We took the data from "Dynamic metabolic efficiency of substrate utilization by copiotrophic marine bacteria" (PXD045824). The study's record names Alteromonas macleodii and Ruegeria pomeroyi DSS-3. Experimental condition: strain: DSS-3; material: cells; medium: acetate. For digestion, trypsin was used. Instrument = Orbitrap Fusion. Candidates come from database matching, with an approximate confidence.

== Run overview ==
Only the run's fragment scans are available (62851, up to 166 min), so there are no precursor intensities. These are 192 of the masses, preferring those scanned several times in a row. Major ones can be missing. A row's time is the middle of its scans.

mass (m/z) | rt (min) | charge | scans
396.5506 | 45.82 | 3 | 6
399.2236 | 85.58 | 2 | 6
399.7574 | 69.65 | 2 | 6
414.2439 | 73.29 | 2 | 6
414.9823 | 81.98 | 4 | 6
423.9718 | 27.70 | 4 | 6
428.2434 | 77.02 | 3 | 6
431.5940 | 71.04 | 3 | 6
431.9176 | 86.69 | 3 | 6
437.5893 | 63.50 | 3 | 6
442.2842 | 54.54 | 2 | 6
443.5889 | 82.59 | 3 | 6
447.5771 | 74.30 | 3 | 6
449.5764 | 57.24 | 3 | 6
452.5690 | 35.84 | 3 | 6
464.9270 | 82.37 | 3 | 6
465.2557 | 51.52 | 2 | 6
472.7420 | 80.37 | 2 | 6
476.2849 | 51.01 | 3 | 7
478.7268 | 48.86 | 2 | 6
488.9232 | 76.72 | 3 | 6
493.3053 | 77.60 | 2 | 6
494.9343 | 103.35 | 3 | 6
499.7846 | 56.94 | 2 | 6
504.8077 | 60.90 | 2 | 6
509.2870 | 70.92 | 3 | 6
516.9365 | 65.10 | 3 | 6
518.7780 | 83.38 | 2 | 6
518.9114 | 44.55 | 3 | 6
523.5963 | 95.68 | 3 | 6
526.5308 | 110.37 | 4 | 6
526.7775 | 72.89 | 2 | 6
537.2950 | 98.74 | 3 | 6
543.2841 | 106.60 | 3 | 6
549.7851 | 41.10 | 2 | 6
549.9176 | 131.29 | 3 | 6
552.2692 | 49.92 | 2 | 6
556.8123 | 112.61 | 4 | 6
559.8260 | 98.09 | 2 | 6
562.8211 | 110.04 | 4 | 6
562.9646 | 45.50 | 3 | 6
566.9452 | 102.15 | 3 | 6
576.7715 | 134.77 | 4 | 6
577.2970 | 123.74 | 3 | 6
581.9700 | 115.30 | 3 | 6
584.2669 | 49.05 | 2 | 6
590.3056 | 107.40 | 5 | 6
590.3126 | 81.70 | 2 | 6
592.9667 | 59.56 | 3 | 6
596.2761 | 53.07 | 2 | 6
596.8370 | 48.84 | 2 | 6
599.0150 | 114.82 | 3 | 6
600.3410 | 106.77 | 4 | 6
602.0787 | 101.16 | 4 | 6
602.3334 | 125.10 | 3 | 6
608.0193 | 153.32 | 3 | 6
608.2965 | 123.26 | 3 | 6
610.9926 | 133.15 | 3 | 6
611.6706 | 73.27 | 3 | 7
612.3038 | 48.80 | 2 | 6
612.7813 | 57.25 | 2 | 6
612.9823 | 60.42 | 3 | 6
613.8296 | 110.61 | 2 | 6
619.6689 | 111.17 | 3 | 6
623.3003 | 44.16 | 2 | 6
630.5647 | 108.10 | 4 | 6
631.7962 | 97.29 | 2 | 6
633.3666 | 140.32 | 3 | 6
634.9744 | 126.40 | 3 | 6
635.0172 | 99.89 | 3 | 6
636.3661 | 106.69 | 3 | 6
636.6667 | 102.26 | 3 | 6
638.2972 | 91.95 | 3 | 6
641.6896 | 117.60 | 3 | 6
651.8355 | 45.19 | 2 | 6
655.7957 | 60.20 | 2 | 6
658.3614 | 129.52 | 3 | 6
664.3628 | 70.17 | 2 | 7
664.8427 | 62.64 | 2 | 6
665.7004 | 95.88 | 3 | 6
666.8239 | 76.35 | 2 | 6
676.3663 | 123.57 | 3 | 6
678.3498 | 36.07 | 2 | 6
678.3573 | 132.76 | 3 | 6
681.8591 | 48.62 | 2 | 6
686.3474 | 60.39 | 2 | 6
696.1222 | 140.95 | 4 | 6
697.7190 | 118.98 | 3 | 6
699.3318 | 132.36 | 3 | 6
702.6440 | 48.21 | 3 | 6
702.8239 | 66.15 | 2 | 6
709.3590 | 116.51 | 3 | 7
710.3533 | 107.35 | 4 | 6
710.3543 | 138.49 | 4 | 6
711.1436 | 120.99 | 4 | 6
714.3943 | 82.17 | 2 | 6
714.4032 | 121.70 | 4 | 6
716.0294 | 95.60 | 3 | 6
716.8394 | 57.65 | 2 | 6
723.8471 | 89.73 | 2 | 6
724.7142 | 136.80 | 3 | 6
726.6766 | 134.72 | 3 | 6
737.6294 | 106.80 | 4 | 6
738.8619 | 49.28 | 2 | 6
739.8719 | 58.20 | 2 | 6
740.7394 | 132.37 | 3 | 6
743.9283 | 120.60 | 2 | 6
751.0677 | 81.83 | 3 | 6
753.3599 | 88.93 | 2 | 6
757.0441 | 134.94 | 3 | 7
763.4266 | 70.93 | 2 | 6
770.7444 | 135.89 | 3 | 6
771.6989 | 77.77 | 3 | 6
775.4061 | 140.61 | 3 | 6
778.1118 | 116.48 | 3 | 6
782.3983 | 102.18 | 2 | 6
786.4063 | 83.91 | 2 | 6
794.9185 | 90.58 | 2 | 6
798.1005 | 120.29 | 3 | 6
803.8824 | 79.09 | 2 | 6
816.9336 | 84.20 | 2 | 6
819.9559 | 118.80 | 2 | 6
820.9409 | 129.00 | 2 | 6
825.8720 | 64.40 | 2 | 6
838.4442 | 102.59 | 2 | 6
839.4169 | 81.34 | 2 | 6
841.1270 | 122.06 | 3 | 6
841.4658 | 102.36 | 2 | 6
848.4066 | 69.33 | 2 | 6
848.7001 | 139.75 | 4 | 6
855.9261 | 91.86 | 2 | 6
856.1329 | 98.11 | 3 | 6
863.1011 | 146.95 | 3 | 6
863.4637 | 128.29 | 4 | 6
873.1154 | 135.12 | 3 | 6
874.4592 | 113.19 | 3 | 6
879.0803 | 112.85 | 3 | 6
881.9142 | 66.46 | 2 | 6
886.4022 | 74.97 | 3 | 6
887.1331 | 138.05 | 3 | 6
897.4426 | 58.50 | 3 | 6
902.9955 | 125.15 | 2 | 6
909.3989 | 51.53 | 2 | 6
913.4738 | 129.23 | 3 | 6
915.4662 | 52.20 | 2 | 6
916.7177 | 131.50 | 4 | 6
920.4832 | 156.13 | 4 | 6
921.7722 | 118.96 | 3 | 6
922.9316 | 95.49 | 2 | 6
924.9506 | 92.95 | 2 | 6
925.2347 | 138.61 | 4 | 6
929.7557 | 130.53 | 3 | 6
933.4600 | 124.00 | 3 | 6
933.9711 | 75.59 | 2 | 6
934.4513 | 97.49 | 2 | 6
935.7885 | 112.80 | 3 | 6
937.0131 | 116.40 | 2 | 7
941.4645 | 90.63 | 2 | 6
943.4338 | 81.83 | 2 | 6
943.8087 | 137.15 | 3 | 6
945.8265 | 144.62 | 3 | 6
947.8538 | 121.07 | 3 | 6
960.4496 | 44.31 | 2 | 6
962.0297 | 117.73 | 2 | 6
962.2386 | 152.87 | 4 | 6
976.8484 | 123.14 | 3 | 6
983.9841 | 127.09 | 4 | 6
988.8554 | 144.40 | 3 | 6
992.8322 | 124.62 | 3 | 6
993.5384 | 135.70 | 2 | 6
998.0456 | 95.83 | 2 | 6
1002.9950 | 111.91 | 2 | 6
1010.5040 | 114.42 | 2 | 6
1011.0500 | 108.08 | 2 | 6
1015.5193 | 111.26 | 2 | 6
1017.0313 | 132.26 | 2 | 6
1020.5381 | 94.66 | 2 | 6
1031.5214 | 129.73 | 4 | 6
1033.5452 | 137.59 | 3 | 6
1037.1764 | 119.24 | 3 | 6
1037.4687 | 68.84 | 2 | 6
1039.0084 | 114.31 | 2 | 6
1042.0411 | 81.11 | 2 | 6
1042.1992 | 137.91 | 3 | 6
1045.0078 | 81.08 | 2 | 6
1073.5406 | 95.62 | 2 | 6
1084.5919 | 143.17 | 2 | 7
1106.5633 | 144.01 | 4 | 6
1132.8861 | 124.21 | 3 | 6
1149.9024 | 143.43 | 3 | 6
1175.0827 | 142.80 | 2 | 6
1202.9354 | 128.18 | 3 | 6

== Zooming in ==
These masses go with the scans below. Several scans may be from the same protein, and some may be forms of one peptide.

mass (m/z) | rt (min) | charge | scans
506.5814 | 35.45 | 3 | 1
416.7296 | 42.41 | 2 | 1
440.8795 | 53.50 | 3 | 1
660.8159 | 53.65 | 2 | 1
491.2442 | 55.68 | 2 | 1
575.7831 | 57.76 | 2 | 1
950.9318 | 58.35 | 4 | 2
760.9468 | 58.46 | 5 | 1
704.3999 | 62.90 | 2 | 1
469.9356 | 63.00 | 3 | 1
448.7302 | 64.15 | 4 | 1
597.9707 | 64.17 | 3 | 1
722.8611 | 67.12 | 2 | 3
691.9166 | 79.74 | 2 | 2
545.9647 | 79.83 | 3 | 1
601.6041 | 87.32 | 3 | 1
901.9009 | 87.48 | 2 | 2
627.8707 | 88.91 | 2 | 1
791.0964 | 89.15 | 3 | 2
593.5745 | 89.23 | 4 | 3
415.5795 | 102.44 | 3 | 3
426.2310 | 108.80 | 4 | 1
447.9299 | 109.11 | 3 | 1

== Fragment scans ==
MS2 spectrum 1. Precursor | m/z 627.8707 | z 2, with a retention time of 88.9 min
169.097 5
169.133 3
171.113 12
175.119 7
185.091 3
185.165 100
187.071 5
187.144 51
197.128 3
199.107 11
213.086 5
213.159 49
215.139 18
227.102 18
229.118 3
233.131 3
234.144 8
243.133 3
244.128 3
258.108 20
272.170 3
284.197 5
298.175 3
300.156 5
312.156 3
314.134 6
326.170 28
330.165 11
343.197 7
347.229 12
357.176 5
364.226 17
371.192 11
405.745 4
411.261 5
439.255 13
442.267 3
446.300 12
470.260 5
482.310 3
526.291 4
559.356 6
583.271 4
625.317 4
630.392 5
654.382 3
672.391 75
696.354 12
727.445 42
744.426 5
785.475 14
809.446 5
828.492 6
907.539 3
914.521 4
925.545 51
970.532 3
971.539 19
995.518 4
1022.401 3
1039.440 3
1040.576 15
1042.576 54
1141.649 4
Fragment annotation: 234.144 -> y2 +SK | 347.229 -> y3 +L | 446.300 -> y4 +V | 672.391 -> y6 +PE | 785.475 -> y7 +I | 914.521 -> y8 +E | 971.539 -> y9 +G | 1042.576 -> y10 +A | 1141.649 -> y11 +V | 213.159 -> b2 +IV | 284.197 -> b3 +A | 470.260 -> b5 +GE | 809.446 -> b8 +IPE | 654.382 -> y6-H2O | 185.165 -> a2 | 442.267 -> a5 | 171.113 -> internal VA | 187.071 -> internal GE | 199.107 -> internal PE-CO | 227.102 -> internal PE | 229.118 -> internal EV | 243.133 -> internal EI | 258.108 -> internal AGE | 300.156 -> internal GEI | 326.170 -> internal PEV | 357.176 -> internal VAGE | 371.192 -> internal AGEI | 439.255 -> internal IPEV
Best candidate: IVAGEIPEVLSK
Confidence in the match: 99%
Source protein: ATP-dependent Clp protease, ATP-binding subunit ClpA (clpA, Q5LNN4)
Further peaks fit a co-eluting peptide: TLDPTPALSALR, charge 2, m/z 627.86; its peaks: 175.119 -> y1 | 215.139 -> b2 | 330.165 -> b3 | 559.356 -> y5 | 625.317 -> b6 | 630.392 -> y6 | 696.354 -> b7 | 727.445 -> y7 | 828.492 -> y8 | 925.545 -> y9 | 1040.576 -> y10

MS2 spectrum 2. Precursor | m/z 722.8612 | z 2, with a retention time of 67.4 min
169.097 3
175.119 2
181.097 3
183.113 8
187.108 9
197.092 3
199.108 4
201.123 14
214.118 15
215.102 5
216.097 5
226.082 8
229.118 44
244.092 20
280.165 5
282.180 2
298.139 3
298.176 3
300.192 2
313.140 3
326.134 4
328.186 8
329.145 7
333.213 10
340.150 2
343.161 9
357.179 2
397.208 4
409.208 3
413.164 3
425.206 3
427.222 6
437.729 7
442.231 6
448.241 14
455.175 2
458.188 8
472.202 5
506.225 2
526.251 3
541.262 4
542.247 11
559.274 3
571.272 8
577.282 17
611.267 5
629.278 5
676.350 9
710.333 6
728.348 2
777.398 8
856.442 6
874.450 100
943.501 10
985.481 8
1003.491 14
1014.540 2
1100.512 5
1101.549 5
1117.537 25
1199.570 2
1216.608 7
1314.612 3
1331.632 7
Fragment annotation: 333.213 -> y3 +SVK | 448.241 -> y4 +D | 577.282 -> y5 +E | 676.350 -> y6 +V | 777.398 -> y7 +T | 874.450 -> y8 +P | 437.729 -> y8²⁺ | 1003.491 -> y9 +E | 1117.537 -> y10 +N | 559.274 -> y10²⁺ | 1216.608 -> y11 +V | 1331.632 -> y12 +D | 229.118 -> b2 +ID | 328.186 -> b3 +V | 442.231 -> b4 +N | 571.272 -> b5 +E | 856.442 -> y8-H2O | 985.481 -> y9-H2O | 1100.512 -> y10-NH3 | 1199.570 -> y11-NH3 | 1314.612 -> y12-NH3 | 425.206 -> b4-NH3 | 201.123 -> a2 | 300.192 -> a3 | 169.097 -> internal SV-H2O | 181.097 -> internal PT-H2O | 187.108 -> internal SV | 199.108 -> internal PT | 214.118 -> internal VN | 215.102 -> internal DV | 216.097 -> internal NE-CO | 226.082 -> internal NE-H2O | 244.092 -> internal NE | 280.165 -> internal PTV-H2O | 298.176 -> internal PTV | 329.145 -> internal DVN | 343.161 -> internal VNE | 458.188 -> internal DVNE | 542.247 -> internal PTVED | 629.278 -> internal PTVEDS
Best candidate: IDVNEPTVEDSVK
Confidence in the match: 99%
Source protein: ATP-dependent Clp protease, ATP-binding subunit ClpA (clpA, Q5LNN4)

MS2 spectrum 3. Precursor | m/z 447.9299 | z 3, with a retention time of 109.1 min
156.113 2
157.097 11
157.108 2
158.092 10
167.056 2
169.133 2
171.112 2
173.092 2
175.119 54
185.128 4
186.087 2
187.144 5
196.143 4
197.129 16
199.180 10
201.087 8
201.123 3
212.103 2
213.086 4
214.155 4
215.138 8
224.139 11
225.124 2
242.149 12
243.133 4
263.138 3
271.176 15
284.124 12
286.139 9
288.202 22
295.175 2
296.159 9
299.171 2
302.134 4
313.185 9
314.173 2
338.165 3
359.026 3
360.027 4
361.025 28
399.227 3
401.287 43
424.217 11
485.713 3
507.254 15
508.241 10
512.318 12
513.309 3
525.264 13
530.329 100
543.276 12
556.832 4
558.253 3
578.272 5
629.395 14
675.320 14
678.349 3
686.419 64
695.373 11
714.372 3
Fragment annotation: 175.119 -> y1 +R | 288.202 -> y2 +L | 401.287 -> y3 +L | 530.329 -> y4 +E | 629.395 -> y5 +V | 686.419 -> y6 +G | 242.149 -> b2 +QL | 313.185 -> b3 +A | 543.276 -> b5 +ET | 157.108 -> y1-H2O | 158.092 -> y1-NH3 | 271.176 -> y2-NH3 | 512.318 -> y4-H2O | 224.139 -> b2-H2O | 225.124 -> b2-NH3 | 295.175 -> b3-H2O | 296.159 -> b3-NH3 | 424.217 -> b4-H2O | 525.264 -> b5-H2O | 695.373 -> b7-H2O | 214.155 -> a2 | 157.097 -> internal GV | 171.112 -> internal LG | 173.092 -> internal AE-CO | 185.128 -> internal LA | 187.144 -> internal TL-CO | 197.129 -> internal TL-H2O | 201.087 -> internal AE | 215.138 -> internal TL | 243.133 -> internal EL | 284.124 -> internal AET-H2O | 286.139 -> internal GVE | 302.134 -> internal AET | 314.173 -> internal LAE
Best candidate: QLAETLGVELLR
Confidence in the match: 99%
Source protein: ATP-dependent Clp protease, ATP-binding subunit ClpA (clpA, Q5LNN4)

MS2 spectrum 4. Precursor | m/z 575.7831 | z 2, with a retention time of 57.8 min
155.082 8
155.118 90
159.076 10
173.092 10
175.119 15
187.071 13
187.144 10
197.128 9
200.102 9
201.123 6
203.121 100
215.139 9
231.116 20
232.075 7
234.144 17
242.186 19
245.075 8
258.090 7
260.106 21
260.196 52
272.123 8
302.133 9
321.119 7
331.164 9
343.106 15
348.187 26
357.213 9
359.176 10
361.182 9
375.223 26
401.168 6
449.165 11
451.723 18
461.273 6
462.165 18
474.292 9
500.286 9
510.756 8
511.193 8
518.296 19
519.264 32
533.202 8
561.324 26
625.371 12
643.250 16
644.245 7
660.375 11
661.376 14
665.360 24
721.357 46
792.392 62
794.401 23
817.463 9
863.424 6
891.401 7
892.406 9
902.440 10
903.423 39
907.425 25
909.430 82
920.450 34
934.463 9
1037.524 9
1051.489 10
Fragment annotation: 260.196 -> y2 +LK | 375.223 -> y3 +D | 474.292 -> y4 +V | 561.324 -> y5 +S | 721.357 -> y6 +C[Carbamidomethyl] | 361.182 -> y6²⁺ | 792.392 -> y7 +A | 920.450 -> y8 +Q | 1051.489 -> y9 +M | 231.116 -> b2 +VM | 359.176 -> b3 +Q | 357.213 -> y3-H2O | 902.440 -> y8-H2O | 903.423 -> y8-NH3 | 451.723 -> y8-H2O²⁺ | 203.121 -> a2 | 302.133 -> internal SVD | 462.165 -> internal C[Carbamidomethyl]SVD
Best candidate: VMQAC[Carbamidomethyl]SVDLK
Confidence in the match: 99%
Source protein: ATP-dependent Clp protease, ATP-binding subunit ClpA (clpA, Q5LNN4)
Further peaks fit a co-eluting peptide: LKDEFGLNSK, charge 2, m/z 575.81; its peaks: 234.144 -> y2 | 242.186 -> b2 | 348.187 -> y3 | 461.273 -> y4 | 518.296 -> y5 | 665.360 -> y6 | 794.401 -> y7 | 909.430 -> y8 | 1037.524 -> y9

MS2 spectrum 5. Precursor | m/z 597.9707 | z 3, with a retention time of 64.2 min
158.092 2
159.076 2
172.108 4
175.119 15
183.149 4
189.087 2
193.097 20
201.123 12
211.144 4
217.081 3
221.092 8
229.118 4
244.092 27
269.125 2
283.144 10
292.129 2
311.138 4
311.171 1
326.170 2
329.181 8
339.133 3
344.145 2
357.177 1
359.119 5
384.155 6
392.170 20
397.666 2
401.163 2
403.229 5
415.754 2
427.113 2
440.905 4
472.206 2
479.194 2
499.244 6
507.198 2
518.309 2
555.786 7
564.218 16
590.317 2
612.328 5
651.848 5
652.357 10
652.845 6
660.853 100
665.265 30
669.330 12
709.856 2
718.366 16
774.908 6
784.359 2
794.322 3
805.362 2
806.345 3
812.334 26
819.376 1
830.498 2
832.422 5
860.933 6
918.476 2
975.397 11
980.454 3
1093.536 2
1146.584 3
Fragment annotation: 175.119 -> y1 +R | 403.229 -> y3 +VE | 669.330 -> y5 +HE | 784.359 -> y6 +D | 499.244 -> y8²⁺ +GR | 555.786 -> y9²⁺ +I | 612.328 -> y10²⁺ +L | 660.853 -> y11²⁺ +P | 718.366 -> y12²⁺ +D | 774.908 -> y13²⁺ +I | 832.422 -> y14²⁺ +D | 860.933 -> y15²⁺ +G | 244.092 -> b3 +AGD | 357.177 -> b4 +I | 472.206 -> b5 +D | 158.092 -> y1-NH3 | 980.454 -> y8-NH3 | 1093.536 -> y9-NH3 | 651.848 -> y11-H2O²⁺ | 709.856 -> y12-NH3²⁺ | 329.181 -> a4 | 183.149 -> internal PL-CO | 201.123 -> internal DI-CO | 211.144 -> internal PL | 229.118 -> internal DI | 326.170 -> internal IDP | 344.145 -> internal DID
Best candidate: AGDIDPLIGRDHEVER
Confidence in the match: 99%
Source protein: ATP-dependent Clp protease, ATP-binding subunit ClpA (clpA, Q5LNN4)
Further peaks fit a co-eluting peptide: GYYFTGDGC[Carbamidomethyl]R, charge 2, m/z 598.24; its peaks: 221.092 -> b2 | 384.155 -> b3 | 392.170 -> y3 | 507.198 -> y4 | 564.218 -> y5 | 665.265 -> y6 | 812.334 -> y7 | 975.397 -> y8

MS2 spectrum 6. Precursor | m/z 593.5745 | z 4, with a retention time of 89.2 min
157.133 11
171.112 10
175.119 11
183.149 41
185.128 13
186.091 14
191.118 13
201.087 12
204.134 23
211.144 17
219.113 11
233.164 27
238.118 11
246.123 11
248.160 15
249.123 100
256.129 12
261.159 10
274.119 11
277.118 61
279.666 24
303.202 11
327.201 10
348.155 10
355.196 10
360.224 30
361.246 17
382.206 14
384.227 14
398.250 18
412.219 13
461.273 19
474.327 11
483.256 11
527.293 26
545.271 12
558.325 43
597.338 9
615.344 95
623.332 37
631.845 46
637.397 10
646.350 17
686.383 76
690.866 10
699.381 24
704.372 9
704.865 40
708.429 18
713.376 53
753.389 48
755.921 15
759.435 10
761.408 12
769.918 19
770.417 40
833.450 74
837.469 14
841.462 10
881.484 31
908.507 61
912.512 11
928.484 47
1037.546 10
Fragment annotation: 204.134 -> y2 +GK | 303.202 -> y3 +V | 360.224 -> y4 +G | 461.273 -> y5 +T | 558.325 -> y6 +P | 279.666 -> y6²⁺ | 615.344 -> y7 +G | 686.383 -> y8 +A | 833.450 -> y9 +F | 398.250 -> b4 | 527.293 -> b5 +E | 753.389 -> b7 +PE | 881.484 -> b8 +K | 631.845 -> b12²⁺ | 713.376 -> b13²⁺ +Y | 769.918 -> b14²⁺ +L | 597.338 -> y7-H2O | 191.118 -> b4-NH3²⁺ | 623.332 -> b12-NH3²⁺ | 704.372 -> b13-H2O²⁺ | 704.865 -> b13-NH3²⁺ | 761.408 -> b14-NH3²⁺ | 171.112 -> internal GL | 183.149 -> internal PI-CO | 211.144 -> internal PI | 219.113 -> internal FA | 233.164 -> internal LF-CO | 238.118 -> internal GPT-H2O | 256.129 -> internal GPT | 261.159 -> internal LF | 355.196 -> internal PEK | 382.206 -> internal PIGN | 412.219 -> internal PTGVG | 545.271 -> internal PIGNY
Best candidate: AGLREPEKPIGNYLFAGPTGVGK
Confidence in the match: 99%
Source protein: ATP-dependent Clp protease, ATP-binding subunit ClpA (clpA, Q5LNN4)

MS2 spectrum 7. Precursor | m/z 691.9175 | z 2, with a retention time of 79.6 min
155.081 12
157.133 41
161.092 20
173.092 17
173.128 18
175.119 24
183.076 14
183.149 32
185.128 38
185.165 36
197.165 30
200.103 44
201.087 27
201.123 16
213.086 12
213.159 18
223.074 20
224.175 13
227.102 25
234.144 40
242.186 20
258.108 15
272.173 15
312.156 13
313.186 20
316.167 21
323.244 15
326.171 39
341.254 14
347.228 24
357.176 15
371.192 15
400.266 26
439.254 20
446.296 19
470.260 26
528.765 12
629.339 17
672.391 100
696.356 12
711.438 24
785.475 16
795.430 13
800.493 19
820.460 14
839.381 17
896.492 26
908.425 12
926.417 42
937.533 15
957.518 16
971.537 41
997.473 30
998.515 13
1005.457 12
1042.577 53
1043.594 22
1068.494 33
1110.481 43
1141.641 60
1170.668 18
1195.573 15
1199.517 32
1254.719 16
Compared with scan 1, this peptide measures about 128.09 Da heavier. Shared peaks include that scan's y2, y3, y4, y6, y7, y9, y10 and y11. Moved by the same mass: scan 1's b2 to 341.254 (b3 here), b8 to 937.533 (b9 here).
Fragment annotation: 234.144 -> y2 +SK | 347.228 -> y3 +L | 446.296 -> y4 +V | 672.391 -> y6 +PE | 785.475 -> y7 +I | 971.537 -> y9 +GE | 1042.577 -> y10 +A | 1141.641 -> y11 +V | 1254.719 -> y12 +I | 242.186 -> b2 +KI | 341.254 -> b3 +V | 711.438 -> b7 | 937.533 -> b9 +PE | 224.175 -> b2-H2O | 323.244 -> b3-H2O | 258.108 -> internal AGE | 326.171 -> internal PEV | 357.176 -> internal VAGE | 371.192 -> internal AGEI | 439.254 -> internal IPEV
Best candidate: KIVAGEIPEVLSK
Confidence in the match: 99%
Source protein: ATP-dependent Clp protease, ATP-binding subunit ClpA (clpA, Q5LNN4)

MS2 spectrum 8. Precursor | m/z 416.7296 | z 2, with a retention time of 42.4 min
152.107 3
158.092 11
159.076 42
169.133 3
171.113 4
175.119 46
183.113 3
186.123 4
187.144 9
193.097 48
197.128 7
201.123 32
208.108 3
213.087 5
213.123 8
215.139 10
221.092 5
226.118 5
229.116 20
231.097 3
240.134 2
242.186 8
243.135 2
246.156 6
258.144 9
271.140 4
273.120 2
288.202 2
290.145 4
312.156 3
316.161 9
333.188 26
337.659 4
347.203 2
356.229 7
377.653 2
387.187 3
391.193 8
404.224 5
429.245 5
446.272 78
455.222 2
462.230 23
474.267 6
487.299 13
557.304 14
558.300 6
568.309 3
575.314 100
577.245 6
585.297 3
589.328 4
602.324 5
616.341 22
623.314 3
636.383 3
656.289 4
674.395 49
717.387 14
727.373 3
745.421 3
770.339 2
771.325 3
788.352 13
Fragment annotation: 175.119 -> y1 +R | 246.156 -> y2 +A | 333.188 -> y3 +S | 446.272 -> y4 +L | 575.314 -> y5 +E | 745.421 -> y7 +AV | 159.076 -> b2 +SA | 258.144 -> b3 +V | 387.187 -> b4 +E | 158.092 -> y1-NH3 | 316.161 -> y3-NH3 | 429.245 -> y4-NH3 | 557.304 -> y5-H2O | 240.134 -> b3-H2O | 171.113 -> internal AV | 183.113 -> internal LS-H2O | 201.123 -> internal LS | 215.139 -> internal EL-CO | 229.116 -> internal VE | 243.135 -> internal EL
Best candidate: SAVELSAR
Confidence in the match: 99%
Source protein: ATP-dependent Clp protease, ATP-binding subunit ClpA (clpA, Q5LNN4)

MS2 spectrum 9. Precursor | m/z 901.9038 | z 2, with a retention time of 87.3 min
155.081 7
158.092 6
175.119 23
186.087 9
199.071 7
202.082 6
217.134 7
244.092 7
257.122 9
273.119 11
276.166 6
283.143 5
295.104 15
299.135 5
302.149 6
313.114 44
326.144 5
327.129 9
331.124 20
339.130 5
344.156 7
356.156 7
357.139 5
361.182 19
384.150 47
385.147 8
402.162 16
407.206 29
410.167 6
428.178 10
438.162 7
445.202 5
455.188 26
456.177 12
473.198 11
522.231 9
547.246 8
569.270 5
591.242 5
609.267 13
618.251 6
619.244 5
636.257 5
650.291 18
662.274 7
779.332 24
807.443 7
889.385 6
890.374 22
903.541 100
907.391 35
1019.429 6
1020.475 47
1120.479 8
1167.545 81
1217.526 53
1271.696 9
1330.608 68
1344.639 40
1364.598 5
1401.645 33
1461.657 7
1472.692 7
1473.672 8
Fragment annotation: 175.119 -> y1 +R | 276.166 -> y2 +T | 407.206 -> y3 +M | 522.231 -> y4 +D | 650.291 -> y5 +Q | 779.332 -> y6 +E | 907.391 -> y7 +Q | 1020.475 -> y8 +L | 1167.545 -> y9 +F | 1330.608 -> y10 +Y | 1401.645 -> y11 +A | 1472.692 -> y12 +A | 331.124 -> b3 +ESN | 402.162 -> b4 +A | 473.198 -> b5 +A | 636.257 -> b6 +Y | 158.092 -> y1-NH3 | 889.385 -> y7-H2O | 199.071 -> b2-H2O | 313.114 -> b3-H2O | 384.150 -> b4-H2O | 455.188 -> b5-H2O | 618.251 -> b6-H2O | 445.202 -> a5 | 186.087 -> internal NA | 202.082 -> internal SN | 244.092 -> internal QD | 257.122 -> internal NAA | 273.119 -> internal SNA | 344.156 -> internal SNAA
Best candidate: ESNAAYFLQEQDMTR
Confidence in the match: 99%
Source protein: ATP-dependent Clp protease, ATP-binding subunit ClpA (clpA, Q5LNN4)
Further peaks fit a co-eluting peptide: VGEGPFPTELDDADGER, charge 2, m/z 902.40; its peaks: 361.182 -> y3 | 547.246 -> y5 | 662.274 -> y6 | 1019.429 -> y9 | 1120.479 -> y10 | 1217.526 -> y11 | 1364.598 -> y12

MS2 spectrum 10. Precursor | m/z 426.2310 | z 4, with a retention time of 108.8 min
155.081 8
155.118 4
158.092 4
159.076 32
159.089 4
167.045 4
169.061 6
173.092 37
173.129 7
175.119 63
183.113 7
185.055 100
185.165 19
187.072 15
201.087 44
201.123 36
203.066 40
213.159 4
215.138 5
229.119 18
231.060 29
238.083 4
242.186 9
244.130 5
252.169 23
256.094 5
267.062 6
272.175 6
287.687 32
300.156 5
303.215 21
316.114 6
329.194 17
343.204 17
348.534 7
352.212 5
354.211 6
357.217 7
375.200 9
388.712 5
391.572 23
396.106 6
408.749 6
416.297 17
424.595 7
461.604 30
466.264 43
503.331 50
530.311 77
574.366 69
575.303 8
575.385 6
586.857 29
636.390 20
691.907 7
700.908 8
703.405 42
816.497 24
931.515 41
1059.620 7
Fragment annotation: 175.119 -> y1 +R | 303.215 -> y2 +K | 416.297 -> y3 +L | 503.331 -> y4 +S | 252.169 -> y4²⁺ | 574.366 -> y5 +A | 287.687 -> y5²⁺ | 703.405 -> y6 +E | 352.212 -> y6²⁺ | 816.497 -> y7 +L | 408.749 -> y7²⁺ | 931.515 -> y8 +D | 466.264 -> y8²⁺ | 1059.620 -> y9 +K | 530.311 -> y9²⁺ | 586.857 -> y10²⁺ +L | 391.572 -> y10³⁺ | 636.390 -> y11²⁺ +V | 424.595 -> y11³⁺ | 700.908 -> y12²⁺ +E | 231.060 -> b2 +DD | 158.092 -> y1-NH3 | 343.204 -> y6-H2O²⁺ | 691.907 -> y12-H2O²⁺ | 203.066 -> a2 | 159.076 -> internal AS | 173.092 -> internal AE-CO | 173.129 -> internal SL-CO | 183.113 -> internal SL-H2O | 185.165 -> internal VL-CO | 187.072 -> internal DA | 201.087 -> internal AE | 201.123 -> internal SL | 213.159 -> internal VL | 229.119 -> internal EV | 242.186 -> internal LK | 244.130 -> internal KD | 300.156 -> internal AEV | 316.114 -> internal DAE
Best candidate: DDAEVLKDLEASLKR
Confidence in the match: 99%
Source protein: ATP-dependent Clp protease, ATP-binding subunit ClpA (clpA, Q5LNN4)

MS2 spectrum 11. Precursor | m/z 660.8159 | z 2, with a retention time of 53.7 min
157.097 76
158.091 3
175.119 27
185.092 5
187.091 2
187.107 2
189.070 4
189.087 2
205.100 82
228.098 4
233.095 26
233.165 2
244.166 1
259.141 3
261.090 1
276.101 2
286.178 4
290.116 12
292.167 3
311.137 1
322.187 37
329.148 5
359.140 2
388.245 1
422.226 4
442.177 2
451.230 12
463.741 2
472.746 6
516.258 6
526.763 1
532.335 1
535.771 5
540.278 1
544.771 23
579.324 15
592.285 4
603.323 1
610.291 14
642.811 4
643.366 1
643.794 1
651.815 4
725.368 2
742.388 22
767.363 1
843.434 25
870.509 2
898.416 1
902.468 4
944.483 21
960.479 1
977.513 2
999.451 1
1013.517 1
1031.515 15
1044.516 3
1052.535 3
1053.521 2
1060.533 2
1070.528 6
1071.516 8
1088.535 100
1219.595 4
Fragment annotation: 175.119 -> y1 +R | 322.187 -> y2 +F | 451.230 -> y3 +E | 579.324 -> y4 +K | 742.388 -> y5 +Y | 843.434 -> y6 +T | 422.226 -> y6²⁺ | 944.483 -> y7 +T | 472.746 -> y7²⁺ | 1031.515 -> y8 +S | 516.258 -> y8²⁺ | 1088.535 -> y9 +G | 544.771 -> y9²⁺ | 610.291 -> y10²⁺ +M | 233.095 -> b2 +TM | 290.116 -> b3 +G | 999.451 -> b9 | 158.091 -> y1-NH3 | 725.368 -> y5-NH3 | 463.741 -> y7-H2O²⁺ | 1070.528 -> y9-H2O | 1071.516 -> y9-NH3 | 535.771 -> y9-H2O²⁺ | 359.140 -> b4-H2O | 205.100 -> a2 | 651.815 -> prec-H2O²⁺ | 189.070 -> internal MG | 189.087 -> internal ST | 276.101 -> internal MGS | 292.167 -> internal YK
Best candidate: TMGSTTYKEFR
Confidence in the match: 99%
Source protein: ATP-dependent Clp protease, ATP-binding subunit ClpA (clpA, Q5LNN4)

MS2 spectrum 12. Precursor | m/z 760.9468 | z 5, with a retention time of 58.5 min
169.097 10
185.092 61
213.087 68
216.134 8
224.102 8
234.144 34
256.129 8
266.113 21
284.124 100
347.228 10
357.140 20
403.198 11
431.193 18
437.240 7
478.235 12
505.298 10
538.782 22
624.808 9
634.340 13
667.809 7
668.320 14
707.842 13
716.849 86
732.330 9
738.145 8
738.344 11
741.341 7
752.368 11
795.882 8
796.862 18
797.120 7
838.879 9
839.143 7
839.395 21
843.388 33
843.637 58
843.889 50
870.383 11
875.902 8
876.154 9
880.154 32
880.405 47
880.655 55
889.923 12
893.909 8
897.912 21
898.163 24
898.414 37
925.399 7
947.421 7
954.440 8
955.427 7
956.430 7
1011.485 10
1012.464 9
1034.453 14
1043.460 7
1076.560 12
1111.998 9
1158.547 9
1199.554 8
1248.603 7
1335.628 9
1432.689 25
Fragment annotation: 234.144 -> y2 +SK | 347.228 -> y3 +L | 505.298 -> y5 +SA | 634.340 -> y6 +E | 1076.560 -> y10 | 538.782 -> y10²⁺ | 1248.603 -> y12 +GD | 624.808 -> y12²⁺ | 1335.628 -> y13 +S | 668.320 -> y13²⁺ | 1432.689 -> y14 +P | 716.849 -> y14²⁺ | 478.235 -> y14³⁺ | 752.368 -> y15²⁺ +A | 795.882 -> y16²⁺ +S | 839.395 -> y17²⁺ +S | 889.923 -> y18²⁺ +T | 954.440 -> y19²⁺ +E | 1111.998 -> y22²⁺ +GEE | 213.087 -> b2 +DP | 284.124 -> b3 +A | 431.193 -> b4 +F | 947.421 -> b18²⁺ | 216.134 -> y2-H2O | 437.240 -> y8-NH3²⁺ | 707.842 -> y14-H2O²⁺ | 266.113 -> b3-H2O | 185.092 -> a2 | 256.129 -> a3 | 403.198 -> a4 | 169.097 -> internal PA | 357.140 -> internal PSGD
Best candidate: DPAFGENRPVTGAEHGEEETSSAPSGDGEQKESALSK
Confidence in the match: 90%
Source protein: ATP-dependent Clp protease, ATP-binding subunit ClpA (clpA, Q5LNN4)

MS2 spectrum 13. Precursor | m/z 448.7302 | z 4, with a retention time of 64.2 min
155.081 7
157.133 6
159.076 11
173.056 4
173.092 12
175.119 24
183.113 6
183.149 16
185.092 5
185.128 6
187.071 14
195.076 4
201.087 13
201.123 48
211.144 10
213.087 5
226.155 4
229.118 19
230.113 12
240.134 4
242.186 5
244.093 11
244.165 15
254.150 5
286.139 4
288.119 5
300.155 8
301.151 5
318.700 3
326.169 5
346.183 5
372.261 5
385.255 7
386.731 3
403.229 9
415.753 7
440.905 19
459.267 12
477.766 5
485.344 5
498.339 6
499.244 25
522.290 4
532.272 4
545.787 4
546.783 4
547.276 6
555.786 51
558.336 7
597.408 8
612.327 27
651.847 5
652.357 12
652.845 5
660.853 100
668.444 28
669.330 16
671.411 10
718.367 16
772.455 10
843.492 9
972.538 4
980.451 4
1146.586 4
Same neutral mass as scan 5, at another charge and at about the same time. The peaks in common include scan 5's y1, y3, y5, y8²⁺, y9²⁺, y10²⁺, y11²⁺ and y12²⁺.
Fragment annotation: 175.119 -> y1 +R | 403.229 -> y3 +VE | 532.272 -> y4 +E | 669.330 -> y5 +H | 499.244 -> y8²⁺ +GRD | 555.786 -> y9²⁺ +I | 612.327 -> y10²⁺ +L | 660.853 -> y11²⁺ +P | 440.905 -> y11³⁺ | 718.367 -> y12²⁺ +D | 244.093 -> b3 +AGD | 980.451 -> y8-NH3 | 546.783 -> y9-H2O²⁺ | 547.276 -> y9-NH3²⁺ | 651.847 -> y11-H2O²⁺ | 173.056 -> internal GD | 183.149 -> internal PL-CO | 185.092 -> internal DP-CO | 201.123 -> internal DI-CO | 211.144 -> internal PL | 213.087 -> internal DP | 229.118 -> internal DI | 286.139 -> internal GDI | 326.169 -> internal IDP
Best candidate: AGDIDPLIGRDHEVER
Confidence in the match: 99%
Source protein: ATP-dependent Clp protease, ATP-binding subunit ClpA (clpA, Q5LNN4)
Further peaks fit a co-eluting peptide: ADLAEATGELKPK, charge 3, m/z 448.25; its peaks: 187.071 -> b2 | 244.165 -> y2 | 300.155 -> b3 | 372.261 -> y3 | 485.344 -> y4 | 671.411 -> y6 | 772.455 -> y7 | 843.492 -> y8 | 972.538 -> y9

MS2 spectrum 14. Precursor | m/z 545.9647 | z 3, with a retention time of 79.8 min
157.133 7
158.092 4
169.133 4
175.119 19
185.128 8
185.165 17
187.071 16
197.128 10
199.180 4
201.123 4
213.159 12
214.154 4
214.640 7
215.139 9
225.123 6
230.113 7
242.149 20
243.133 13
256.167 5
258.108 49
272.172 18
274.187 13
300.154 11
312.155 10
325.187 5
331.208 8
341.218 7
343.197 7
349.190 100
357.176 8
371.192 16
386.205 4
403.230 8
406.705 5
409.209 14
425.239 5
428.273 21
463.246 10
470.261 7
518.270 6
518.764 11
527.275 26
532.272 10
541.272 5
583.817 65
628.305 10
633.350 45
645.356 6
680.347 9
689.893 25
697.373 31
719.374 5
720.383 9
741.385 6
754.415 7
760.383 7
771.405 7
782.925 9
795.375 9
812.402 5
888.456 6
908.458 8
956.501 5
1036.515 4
Fragment annotation: 175.119 -> y1 +R | 272.172 -> y2 +P | 428.273 -> y3 +R | 214.640 -> y3²⁺ | 697.373 -> y6 +GPD | 349.190 -> y6²⁺ | 812.402 -> y7 +D | 406.705 -> y7²⁺ | 463.246 -> y8²⁺ +I | 527.275 -> y9²⁺ +Q | 583.817 -> y10²⁺ +L | 633.350 -> y11²⁺ +V | 689.893 -> y12²⁺ +L | 754.415 -> y13²⁺ +E | 782.925 -> y14²⁺ +G | 258.108 -> b3 +AGE | 371.192 -> b4 +L | 470.261 -> b5 +V | 158.092 -> y1-NH3 | 680.347 -> y6-NH3 | 795.375 -> y7-NH3 | 908.458 -> y8-NH3 | 1036.515 -> y9-NH3 | 518.270 -> y9-H2O²⁺ | 518.764 -> y9-NH3²⁺ | 230.113 -> a3 | 343.197 -> a4 | 185.165 -> internal LV-CO | 187.071 -> internal GE | 213.159 -> internal LV | 214.154 -> internal LQ-CO | 215.139 -> internal EL-CO | 225.123 -> internal EL-H2O | 242.149 -> internal LQ | 243.133 -> internal EL | 300.154 -> internal GEL | 341.218 -> internal VLQ | 357.176 -> internal QID
Best candidate: AGELVLQIDGPDRPR
Confidence in the match: 99%
Source protein: ATP-dependent Clp protease, ATP-binding subunit ClpA (clpA, Q5LNN4)

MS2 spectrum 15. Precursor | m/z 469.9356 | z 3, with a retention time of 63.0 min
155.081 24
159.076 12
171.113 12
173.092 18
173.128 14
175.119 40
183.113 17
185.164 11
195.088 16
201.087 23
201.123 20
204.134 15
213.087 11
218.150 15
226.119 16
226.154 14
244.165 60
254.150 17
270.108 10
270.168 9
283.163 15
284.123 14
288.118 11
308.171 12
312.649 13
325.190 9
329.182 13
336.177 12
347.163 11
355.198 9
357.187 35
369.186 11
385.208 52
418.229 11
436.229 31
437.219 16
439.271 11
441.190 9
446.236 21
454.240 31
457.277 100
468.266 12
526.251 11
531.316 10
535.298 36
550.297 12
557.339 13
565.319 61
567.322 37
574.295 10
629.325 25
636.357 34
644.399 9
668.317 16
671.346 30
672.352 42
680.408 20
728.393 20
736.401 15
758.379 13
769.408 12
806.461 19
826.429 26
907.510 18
Fragment annotation: 204.134 -> y2 +GK | 457.277 -> y5 +PGV | 629.325 -> y7 +GD | 728.393 -> y8 +V | 357.187 -> b3 +KNN | 454.240 -> b4 +P | 567.322 -> b5 +L | 680.408 -> b6 +L | 226.119 -> b2-NH3 | 436.229 -> b4-H2O | 550.297 -> b5-NH3 | 254.150 -> internal PGV | 270.108 -> internal GDP | 385.208 -> internal LVGD
Best candidate: KNNPLLVGDPGVGK
Confidence in the match: 99%
Source protein: ATP-dependent Clp protease, ATP-binding subunit ClpA (clpA, Q5LNN4)
Further peaks fit a co-eluting peptide: LSAEVTGIAPGHVR, charge 3, m/z 469.60; its peaks: 175.119 -> y1 | 201.123 -> b2 | 468.266 -> y4 | 565.319 -> y5 | 636.357 -> y6 | 806.461 -> y8 | 907.510 -> y9

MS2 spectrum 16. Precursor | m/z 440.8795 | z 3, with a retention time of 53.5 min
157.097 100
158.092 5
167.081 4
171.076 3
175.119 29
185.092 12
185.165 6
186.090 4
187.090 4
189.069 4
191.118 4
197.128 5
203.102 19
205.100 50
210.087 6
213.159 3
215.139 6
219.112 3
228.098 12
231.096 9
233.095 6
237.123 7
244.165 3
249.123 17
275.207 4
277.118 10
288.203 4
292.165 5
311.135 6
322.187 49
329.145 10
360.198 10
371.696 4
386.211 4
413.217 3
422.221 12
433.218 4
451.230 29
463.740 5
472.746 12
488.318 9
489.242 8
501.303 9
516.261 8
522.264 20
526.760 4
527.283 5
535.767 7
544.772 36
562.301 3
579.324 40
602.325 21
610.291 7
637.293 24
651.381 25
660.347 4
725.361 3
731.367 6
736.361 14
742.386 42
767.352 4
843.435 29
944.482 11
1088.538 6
Same neutral mass as scan 11, at another charge and at about the same time. Recurring here: scan 11's y6, y6²⁺, y7, y7²⁺, y8²⁺, y9, y9²⁺ and y10²⁺.
Fragment annotation: 175.119 -> y1 +R | 322.187 -> y2 +F | 451.230 -> y3 +E | 579.324 -> y4 +K | 742.386 -> y5 +Y | 371.696 -> y5²⁺ | 843.435 -> y6 +T | 422.221 -> y6²⁺ | 944.482 -> y7 +T | 472.746 -> y7²⁺ | 516.261 -> y8²⁺ +S | 1088.538 -> y9 +G | 544.772 -> y9²⁺ | 610.291 -> y10²⁺ +M | 233.095 -> b2 +TM | 158.092 -> y1-NH3 | 433.218 -> y3-H2O | 562.301 -> y4-NH3 | 725.361 -> y5-NH3 | 413.217 -> y6-H2O²⁺ | 463.740 -> y7-H2O²⁺ | 535.767 -> y9-H2O²⁺ | 205.100 -> a2 | 185.092 -> internal TT-H2O | 189.069 -> internal MG | 203.102 -> internal TT | 249.123 -> internal EF-CO | 277.118 -> internal EF | 292.165 -> internal YK
Best candidate: TMGSTTYKEFR
Confidence in the match: 99%
Source protein: ATP-dependent Clp protease, ATP-binding subunit ClpA (clpA, Q5LNN4)

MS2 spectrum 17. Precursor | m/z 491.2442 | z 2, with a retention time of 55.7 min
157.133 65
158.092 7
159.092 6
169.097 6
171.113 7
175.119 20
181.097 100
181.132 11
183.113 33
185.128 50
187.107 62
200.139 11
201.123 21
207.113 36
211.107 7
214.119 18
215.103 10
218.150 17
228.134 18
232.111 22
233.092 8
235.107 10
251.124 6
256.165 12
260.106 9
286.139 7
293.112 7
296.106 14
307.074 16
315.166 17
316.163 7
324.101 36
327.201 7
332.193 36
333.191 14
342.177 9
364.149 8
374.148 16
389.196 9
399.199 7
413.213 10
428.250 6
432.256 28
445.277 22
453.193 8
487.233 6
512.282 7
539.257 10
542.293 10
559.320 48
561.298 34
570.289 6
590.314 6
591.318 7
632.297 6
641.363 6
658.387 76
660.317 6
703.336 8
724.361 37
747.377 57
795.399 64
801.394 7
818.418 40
Fragment annotation: 218.150 -> y2 +AK | 332.193 -> y3 +N | 445.277 -> y4 +L | 559.320 -> y5 +N | 658.387 -> y6 +V | 818.418 -> y7 +C[Carbamidomethyl] | 324.101 -> b2 +YC[Carbamidomethyl] | 200.139 -> y2-H2O | 201.123 -> y2-NH3 | 315.166 -> y3-NH3 | 428.250 -> y4-NH3 | 542.293 -> y5-NH3 | 641.363 -> y6-NH3 | 801.394 -> y7-NH3 | 296.106 -> a2 | 327.201 -> internal VNL | 342.177 -> internal NLN | 374.148 -> internal C[Carbamidomethyl]VN | 413.213 -> internal NLNA | 487.233 -> internal C[Carbamidomethyl]VNL
Best candidate: YC[Carbamidomethyl]VNLNAK
Confidence in the match: 99%
Source protein: ATP-dependent Clp protease, ATP-binding subunit ClpA (clpA, Q5LNN4)
Further peaks fit a co-eluting peptide: ALAYEVASR, charge 2, m/z 490.26; its peaks: 175.119 -> y1 | 185.128 -> b2 | 256.165 -> b3 | 333.191 -> y3 | 432.256 -> y4 | 561.298 -> y5 | 724.361 -> y6 | 795.399 -> y7

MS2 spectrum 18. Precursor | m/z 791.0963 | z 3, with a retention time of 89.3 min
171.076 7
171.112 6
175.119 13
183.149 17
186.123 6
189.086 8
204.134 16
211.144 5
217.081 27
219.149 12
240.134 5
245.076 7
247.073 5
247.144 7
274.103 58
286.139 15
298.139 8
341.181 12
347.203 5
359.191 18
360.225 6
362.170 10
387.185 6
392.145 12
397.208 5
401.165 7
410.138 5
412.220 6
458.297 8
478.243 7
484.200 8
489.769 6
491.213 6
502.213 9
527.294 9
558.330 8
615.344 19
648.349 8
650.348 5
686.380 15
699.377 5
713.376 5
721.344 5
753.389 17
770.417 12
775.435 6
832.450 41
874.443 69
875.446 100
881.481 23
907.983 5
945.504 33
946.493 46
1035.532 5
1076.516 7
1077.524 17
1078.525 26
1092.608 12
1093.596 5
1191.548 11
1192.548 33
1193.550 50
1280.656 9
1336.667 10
Same neutral mass as scan 6, in a different charge state and at about the same time. Shared peaks include scan 6's b7, b8, b13²⁺, y2, y4, y6, y7 and y8.
Fragment annotation: 204.134 -> y2 +GK | 360.225 -> y4 +GV | 558.330 -> y6 +PT | 615.344 -> y7 +G | 686.380 -> y8 +A | 1280.656 -> y13 | 527.294 -> b5 | 753.389 -> b7 +PE | 881.481 -> b8 +K | 489.769 -> b9²⁺ +P | 713.376 -> b13²⁺ | 186.123 -> y2-H2O
Best candidate: AGLREPEKPIGNYLFAGPTGVGK
Confidence in the match: 90%
Source protein: ATP-dependent Clp protease, ATP-binding subunit ClpA (clpA, Q5LNN4)

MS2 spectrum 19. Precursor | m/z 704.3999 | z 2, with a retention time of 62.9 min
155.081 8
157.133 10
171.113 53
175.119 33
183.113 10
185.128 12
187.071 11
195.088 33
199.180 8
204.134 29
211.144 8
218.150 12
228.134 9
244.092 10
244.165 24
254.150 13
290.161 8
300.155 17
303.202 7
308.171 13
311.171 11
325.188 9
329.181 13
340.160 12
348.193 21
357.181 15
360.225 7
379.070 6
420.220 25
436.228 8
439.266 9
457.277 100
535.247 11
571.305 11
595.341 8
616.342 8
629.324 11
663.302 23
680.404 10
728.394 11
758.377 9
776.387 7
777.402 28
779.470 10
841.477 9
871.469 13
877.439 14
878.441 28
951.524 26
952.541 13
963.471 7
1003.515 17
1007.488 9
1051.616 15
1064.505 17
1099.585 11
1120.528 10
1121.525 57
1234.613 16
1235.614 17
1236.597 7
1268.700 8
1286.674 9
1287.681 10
Same neutral mass as scan 15, in a different charge state and at about the same time. Shared peaks include scan 15's b6, y2, y5, y7 and y8.
Fragment annotation: 204.134 -> y2 +GK | 303.202 -> y3 +V | 360.225 -> y4 +G | 457.277 -> y5 +P | 629.324 -> y7 +GD | 728.394 -> y8 +V | 841.477 -> y9 +L | 1051.616 -> y11 +PL | 680.404 -> b6 | 779.470 -> b7 +V | 951.524 -> b9 +GD | 340.160 -> b3-NH3 | 436.228 -> b4-H2O | 254.150 -> internal PGV | 311.171 -> internal PGVG | 325.188 -> internal NPL | 595.341 -> internal PLLVGD
Best candidate: KNNPLLVGDPGVGK
Confidence in the match: 99%
Source protein: ATP-dependent Clp protease, ATP-binding subunit ClpA (clpA, Q5LNN4)

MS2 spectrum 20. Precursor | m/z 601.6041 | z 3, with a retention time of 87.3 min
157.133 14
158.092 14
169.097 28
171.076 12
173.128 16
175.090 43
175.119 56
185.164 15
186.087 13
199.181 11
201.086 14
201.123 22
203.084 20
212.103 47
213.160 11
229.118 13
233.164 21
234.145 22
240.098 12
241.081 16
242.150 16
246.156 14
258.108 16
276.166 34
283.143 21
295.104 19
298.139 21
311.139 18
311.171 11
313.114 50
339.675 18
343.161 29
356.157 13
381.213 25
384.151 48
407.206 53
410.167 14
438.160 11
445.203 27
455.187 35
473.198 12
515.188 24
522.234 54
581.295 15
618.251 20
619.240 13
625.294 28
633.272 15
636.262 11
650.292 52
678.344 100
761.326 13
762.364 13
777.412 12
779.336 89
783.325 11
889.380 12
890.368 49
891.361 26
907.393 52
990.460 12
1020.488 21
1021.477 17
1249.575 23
Same neutral mass as scan 9, in a different charge state and at about the same time. Recurring here: that scan's b6, y1, y2, y3, y4, y5, y6 and y7.
Fragment annotation: 175.119 -> y1 +R | 276.166 -> y2 +T | 407.206 -> y3 +M | 522.234 -> y4 +D | 650.292 -> y5 +Q | 779.336 -> y6 +E | 907.393 -> y7 +Q | 473.198 -> b5 | 636.262 -> b6 +Y | 783.325 -> b7 +F | 158.092 -> y1-NH3 | 761.326 -> y6-H2O | 889.380 -> y7-H2O | 890.368 -> y7-NH3 | 313.114 -> b3-H2O | 384.151 -> b4-H2O | 455.187 -> b5-H2O | 618.251 -> b6-H2O | 619.240 -> b6-NH3 | 445.203 -> a5 | 186.087 -> internal NA | 240.098 -> internal QE-H2O | 242.150 -> internal LQ | 258.108 -> internal QE | 283.143 -> internal YF-CO | 311.139 -> internal YF
Best candidate: ESNAAYFLQEQDMTR
Confidence in the match: 99%
Source protein: ATP-dependent Clp protease, ATP-binding subunit ClpA (clpA, Q5LNN4)

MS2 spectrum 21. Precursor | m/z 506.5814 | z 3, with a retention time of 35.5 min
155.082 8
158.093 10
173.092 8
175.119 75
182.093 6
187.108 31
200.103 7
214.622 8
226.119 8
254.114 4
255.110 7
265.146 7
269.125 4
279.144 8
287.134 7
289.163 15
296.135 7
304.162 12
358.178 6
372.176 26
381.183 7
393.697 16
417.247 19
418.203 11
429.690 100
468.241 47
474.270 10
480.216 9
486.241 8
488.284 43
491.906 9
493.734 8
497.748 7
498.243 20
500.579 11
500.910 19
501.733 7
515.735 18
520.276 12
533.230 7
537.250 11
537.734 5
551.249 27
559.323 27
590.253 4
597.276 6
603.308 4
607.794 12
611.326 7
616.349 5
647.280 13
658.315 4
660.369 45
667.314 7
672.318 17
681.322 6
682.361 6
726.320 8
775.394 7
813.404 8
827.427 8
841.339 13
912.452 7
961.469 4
Fragment annotation: 175.119 -> y1 +R | 304.162 -> y2 +E | 417.247 -> y3 +I | 488.284 -> y4 +A | 559.323 -> y5 +A | 660.369 -> y6 +T | 775.394 -> y7 +D | 961.469 -> y9 +GE | 468.241 -> y12³⁺ +RRE | 214.622 -> b3²⁺ +DRR | 279.144 -> b4²⁺ +E | 372.176 -> b6²⁺ +GE | 429.690 -> b7²⁺ +D | 480.216 -> b8²⁺ +T | 515.735 -> b9²⁺ +A | 551.249 -> b10²⁺ +A | 607.794 -> b11²⁺ +I | 672.318 -> b12²⁺ +E | 158.093 -> y1-NH3 | 287.134 -> y2-NH3 | 255.110 -> b2-NH3 | 597.276 -> b5-NH3 | 726.320 -> b6-NH3 | 841.339 -> b7-NH3 | 500.579 -> prec-H2O³⁺ | 500.910 -> prec-NH3³⁺ | 155.082 -> internal TA-H2O | 173.092 -> internal TA
Best candidate: DRREGEDTAAIER
Confidence in the match: 99%
Source protein: ATP-dependent Clp protease, ATP-binding subunit ClpA (clpA, Q5LNN4)

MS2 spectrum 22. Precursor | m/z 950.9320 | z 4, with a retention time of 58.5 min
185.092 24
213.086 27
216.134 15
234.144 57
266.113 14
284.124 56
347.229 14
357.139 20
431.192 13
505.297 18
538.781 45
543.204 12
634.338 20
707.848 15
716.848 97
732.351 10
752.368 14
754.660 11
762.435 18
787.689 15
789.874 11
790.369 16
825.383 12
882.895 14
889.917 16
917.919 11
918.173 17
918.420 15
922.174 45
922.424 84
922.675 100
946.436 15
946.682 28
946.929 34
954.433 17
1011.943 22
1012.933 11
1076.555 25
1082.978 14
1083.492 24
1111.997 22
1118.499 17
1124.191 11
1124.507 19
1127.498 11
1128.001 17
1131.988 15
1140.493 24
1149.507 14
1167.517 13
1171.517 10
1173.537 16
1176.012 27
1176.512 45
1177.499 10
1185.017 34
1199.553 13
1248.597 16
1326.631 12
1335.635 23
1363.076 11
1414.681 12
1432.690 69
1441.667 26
The same neutral mass as scan 12, at another charge and at about the same time. Recurring here: scan 12's y10²⁺, y12, y13, y14, y14²⁺, y15²⁺, y18²⁺ and y22²⁺.
Fragment annotation: 234.144 -> y2 +SK | 347.229 -> y3 +L | 505.297 -> y5 +SA | 634.338 -> y6 +E | 762.435 -> y7 +K | 1076.555 -> y10 +GEQ | 538.781 -> y10²⁺ | 1248.597 -> y12 +GD | 1335.635 -> y13 +S | 1432.690 -> y14 +P | 716.848 -> y14²⁺ | 752.368 -> y15²⁺ +A | 889.917 -> y18²⁺ +TSS | 1083.492 -> y21²⁺ +EEE | 1111.997 -> y22²⁺ +G | 922.174 -> y36⁴⁺ | 213.086 -> b2 +DP | 284.124 -> b3 +A | 431.192 -> b4 +F | 1441.667 -> b14 | 789.874 -> b15²⁺ +H | 882.895 -> b17²⁺ +GE | 1011.943 -> b19²⁺ +EE | 1149.507 -> b22²⁺ +TSS | 1185.017 -> b23²⁺ +A | 1363.076 -> b27²⁺ | 216.134 -> y2-H2O | 1414.681 -> y14-H2O | 707.848 -> y14-H2O²⁺ | 1171.517 -> y23-H2O²⁺ | 266.113 -> b3-H2O | 1140.493 -> b22-H2O²⁺ | 1176.012 -> b23-H2O²⁺ | 1176.512 -> b23-NH3²⁺ | 185.092 -> a2 | 946.436 -> prec-H2O⁴⁺ | 946.682 -> prec-NH3⁴⁺ | 357.139 -> internal PSGD | 543.204 -> internal PSGDGE | 790.369 -> b15²⁺ iso1 | 922.424 -> y36⁴⁺ iso1 | 922.675 -> y36⁴⁺ iso2 | 946.929 -> prec-NH3⁴⁺ iso1
Best candidate: DPAFGENRPVTGAEHGEEETSSAPSGDGEQKESALSK
Confidence in the match: 99%
Source protein: ATP-dependent Clp protease, ATP-binding subunit ClpA (clpA, Q5LNN4)

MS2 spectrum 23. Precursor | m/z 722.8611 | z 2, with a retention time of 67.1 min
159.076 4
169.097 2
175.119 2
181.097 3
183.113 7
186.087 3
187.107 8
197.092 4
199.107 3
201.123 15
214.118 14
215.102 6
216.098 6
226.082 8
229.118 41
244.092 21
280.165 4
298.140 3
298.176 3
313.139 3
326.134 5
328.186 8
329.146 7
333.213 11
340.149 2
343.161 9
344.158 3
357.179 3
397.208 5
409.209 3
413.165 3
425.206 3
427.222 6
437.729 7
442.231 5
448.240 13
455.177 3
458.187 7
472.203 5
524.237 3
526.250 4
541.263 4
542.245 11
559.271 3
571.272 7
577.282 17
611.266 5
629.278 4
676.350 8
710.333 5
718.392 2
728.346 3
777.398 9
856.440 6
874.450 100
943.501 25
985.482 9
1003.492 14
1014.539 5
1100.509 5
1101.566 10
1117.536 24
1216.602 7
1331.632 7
Same precursor as scan 2 and at about the same time. Shared peaks include that scan's y7, y8, y8²⁺, y9, y10, y10²⁺, y11 and y12.
Fragment annotation: 333.213 -> y3 +SVK | 448.240 -> y4 +D | 577.282 -> y5 +E | 676.350 -> y6 +V | 777.398 -> y7 +T | 874.450 -> y8 +P | 437.729 -> y8²⁺ | 1003.492 -> y9 +E | 1117.536 -> y10 +N | 559.271 -> y10²⁺ | 1216.602 -> y11 +V | 1331.632 -> y12 +D | 229.118 -> b2 +ID | 328.186 -> b3 +V | 442.231 -> b4 +N | 571.272 -> b5 +E | 856.440 -> y8-H2O | 985.482 -> y9-H2O | 1100.509 -> y10-NH3 | 425.206 -> b4-NH3 | 201.123 -> a2 | 169.097 -> internal SV-H2O | 181.097 -> internal PT-H2O | 187.107 -> internal SV | 199.107 -> internal PT | 214.118 -> internal VN | 215.102 -> internal DV | 216.098 -> internal NE-CO | 226.082 -> internal NE-H2O | 244.092 -> internal NE | 280.165 -> internal PTV-H2O | 298.176 -> internal PTV | 329.146 -> internal DVN | 343.161 -> internal VNE | 458.187 -> internal DVNE | 542.245 -> internal PTVED | 629.278 -> internal PTVEDS
Best candidate: IDVNEPTVEDSVK
Confidence in the match: 99%
Source protein: ATP-dependent Clp protease, ATP-binding subunit ClpA (clpA, Q5LNN4)

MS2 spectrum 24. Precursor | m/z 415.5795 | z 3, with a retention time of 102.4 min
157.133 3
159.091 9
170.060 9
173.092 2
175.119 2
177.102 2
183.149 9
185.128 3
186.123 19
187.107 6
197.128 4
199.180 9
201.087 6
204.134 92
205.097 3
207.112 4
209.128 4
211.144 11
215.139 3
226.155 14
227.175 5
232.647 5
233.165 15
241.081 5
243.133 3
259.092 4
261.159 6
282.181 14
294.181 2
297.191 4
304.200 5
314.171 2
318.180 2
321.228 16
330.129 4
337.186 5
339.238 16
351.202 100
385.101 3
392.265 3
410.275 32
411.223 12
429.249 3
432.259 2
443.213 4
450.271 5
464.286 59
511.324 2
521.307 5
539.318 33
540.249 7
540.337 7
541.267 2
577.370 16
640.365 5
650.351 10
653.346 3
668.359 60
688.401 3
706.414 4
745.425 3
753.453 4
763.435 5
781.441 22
Fragment annotation: 204.134 -> y2 +GK | 351.202 -> y3 +F | 464.286 -> y4 +L | 232.647 -> y4²⁺ | 577.370 -> y5 +L | 706.414 -> y6 +E | 226.155 -> b2 +KP | 339.238 -> b3 +L | 410.275 -> b4 +A | 539.318 -> b5 +E | 668.359 -> b6 +E | 781.441 -> b7 +L | 521.307 -> b9²⁺ +LF | 186.123 -> y2-H2O | 187.107 -> y2-NH3 | 688.401 -> y6-H2O | 209.128 -> b2-NH3 | 321.228 -> b3-H2O | 392.265 -> b4-H2O | 197.128 -> b4-NH3²⁺ | 261.159 -> b5-H2O²⁺ | 650.351 -> b6-H2O | 763.435 -> b7-H2O | 511.324 -> a5 | 640.365 -> a6 | 753.453 -> a7 | 157.133 -> internal LA-CO | 173.092 -> internal AE-CO | 177.102 -> internal FG-CO | 183.149 -> internal PL-CO | 185.128 -> internal LA | 199.180 -> internal LL-CO | 201.087 -> internal AE | 205.097 -> internal FG | 211.144 -> internal PL | 215.139 -> internal EL-CO | 227.175 -> internal LL | 241.081 -> internal EE-H2O | 243.133 -> internal EL | 259.092 -> internal EE | 282.181 -> internal PLA | 314.171 -> internal LAE | 318.180 -> internal LFG | 330.129 -> internal AEE | 411.223 -> internal PLAE | 443.213 -> internal LAEE | 653.346 -> internal PLAEEL
Best candidate: KPLAEELLFGK
Confidence in the match: 99%
Source protein: ATP-dependent Clp protease, ATP-binding subunit ClpA (clpA, Q5LNN4)

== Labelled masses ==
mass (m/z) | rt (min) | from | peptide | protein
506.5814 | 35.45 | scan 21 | DRREGEDTAAIER | clpA
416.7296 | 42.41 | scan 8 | SAVELSAR | clpA
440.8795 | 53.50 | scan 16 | TMGSTTYKEFR | clpA
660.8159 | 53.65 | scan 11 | TMGSTTYKEFR | clpA
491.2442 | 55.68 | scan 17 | YC[Carbamidomethyl]VNLNAK | clpA
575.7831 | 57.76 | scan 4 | VMQAC[Carbamidomethyl]SVDLK | clpA
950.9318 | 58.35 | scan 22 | DPAFGENRPVTGAEHGEEETSSAPSGDGEQKESALSK | clpA
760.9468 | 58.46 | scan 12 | DPAFGENRPVTGAEHGEEETSSAPSGDGEQKESALSK | clpA
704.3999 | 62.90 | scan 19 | KNNPLLVGDPGVGK | clpA
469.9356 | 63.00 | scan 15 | KNNPLLVGDPGVGK | clpA
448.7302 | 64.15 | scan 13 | AGDIDPLIGRDHEVER | clpA
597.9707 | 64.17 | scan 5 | AGDIDPLIGRDHEVER | clpA
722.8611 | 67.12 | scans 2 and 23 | IDVNEPTVEDSVK | clpA
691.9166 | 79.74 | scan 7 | KIVAGEIPEVLSK | clpA
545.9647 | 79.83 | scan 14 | AGELVLQIDGPDRPR | clpA
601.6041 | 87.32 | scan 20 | ESNAAYFLQEQDMTR | clpA
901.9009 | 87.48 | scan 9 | ESNAAYFLQEQDMTR | clpA
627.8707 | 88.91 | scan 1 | IVAGEIPEVLSK | clpA
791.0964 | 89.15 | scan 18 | AGLREPEKPIGNYLFAGPTGVGK | clpA
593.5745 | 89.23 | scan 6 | AGLREPEKPIGNYLFAGPTGVGK | clpA
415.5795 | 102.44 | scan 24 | KPLAEELLFGK | clpA
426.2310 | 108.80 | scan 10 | DDAEVLKDLEASLKR | clpA
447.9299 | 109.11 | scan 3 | QLAETLGVELLR | clpA

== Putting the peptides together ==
- Scans 1, 2, 3, 4, 5, 6, 7, 8, 9, 10, 11, 12, 13, 14, 15, 16, 17, 18, 19, 20, 21, 22, 23 and 24: 17 peptides of ATP-dependent Clp protease, ATP-binding subunit ClpA (clpA, Q5LNN4). These scans cover residues 45-54, 119-133, 147-191, 194-209, 219-232, 242-254, 330-340, 356-368, 392-399, 456-470, 491-513, 519-530, 634-646, 726-736 and 749-763 of its 775 residues.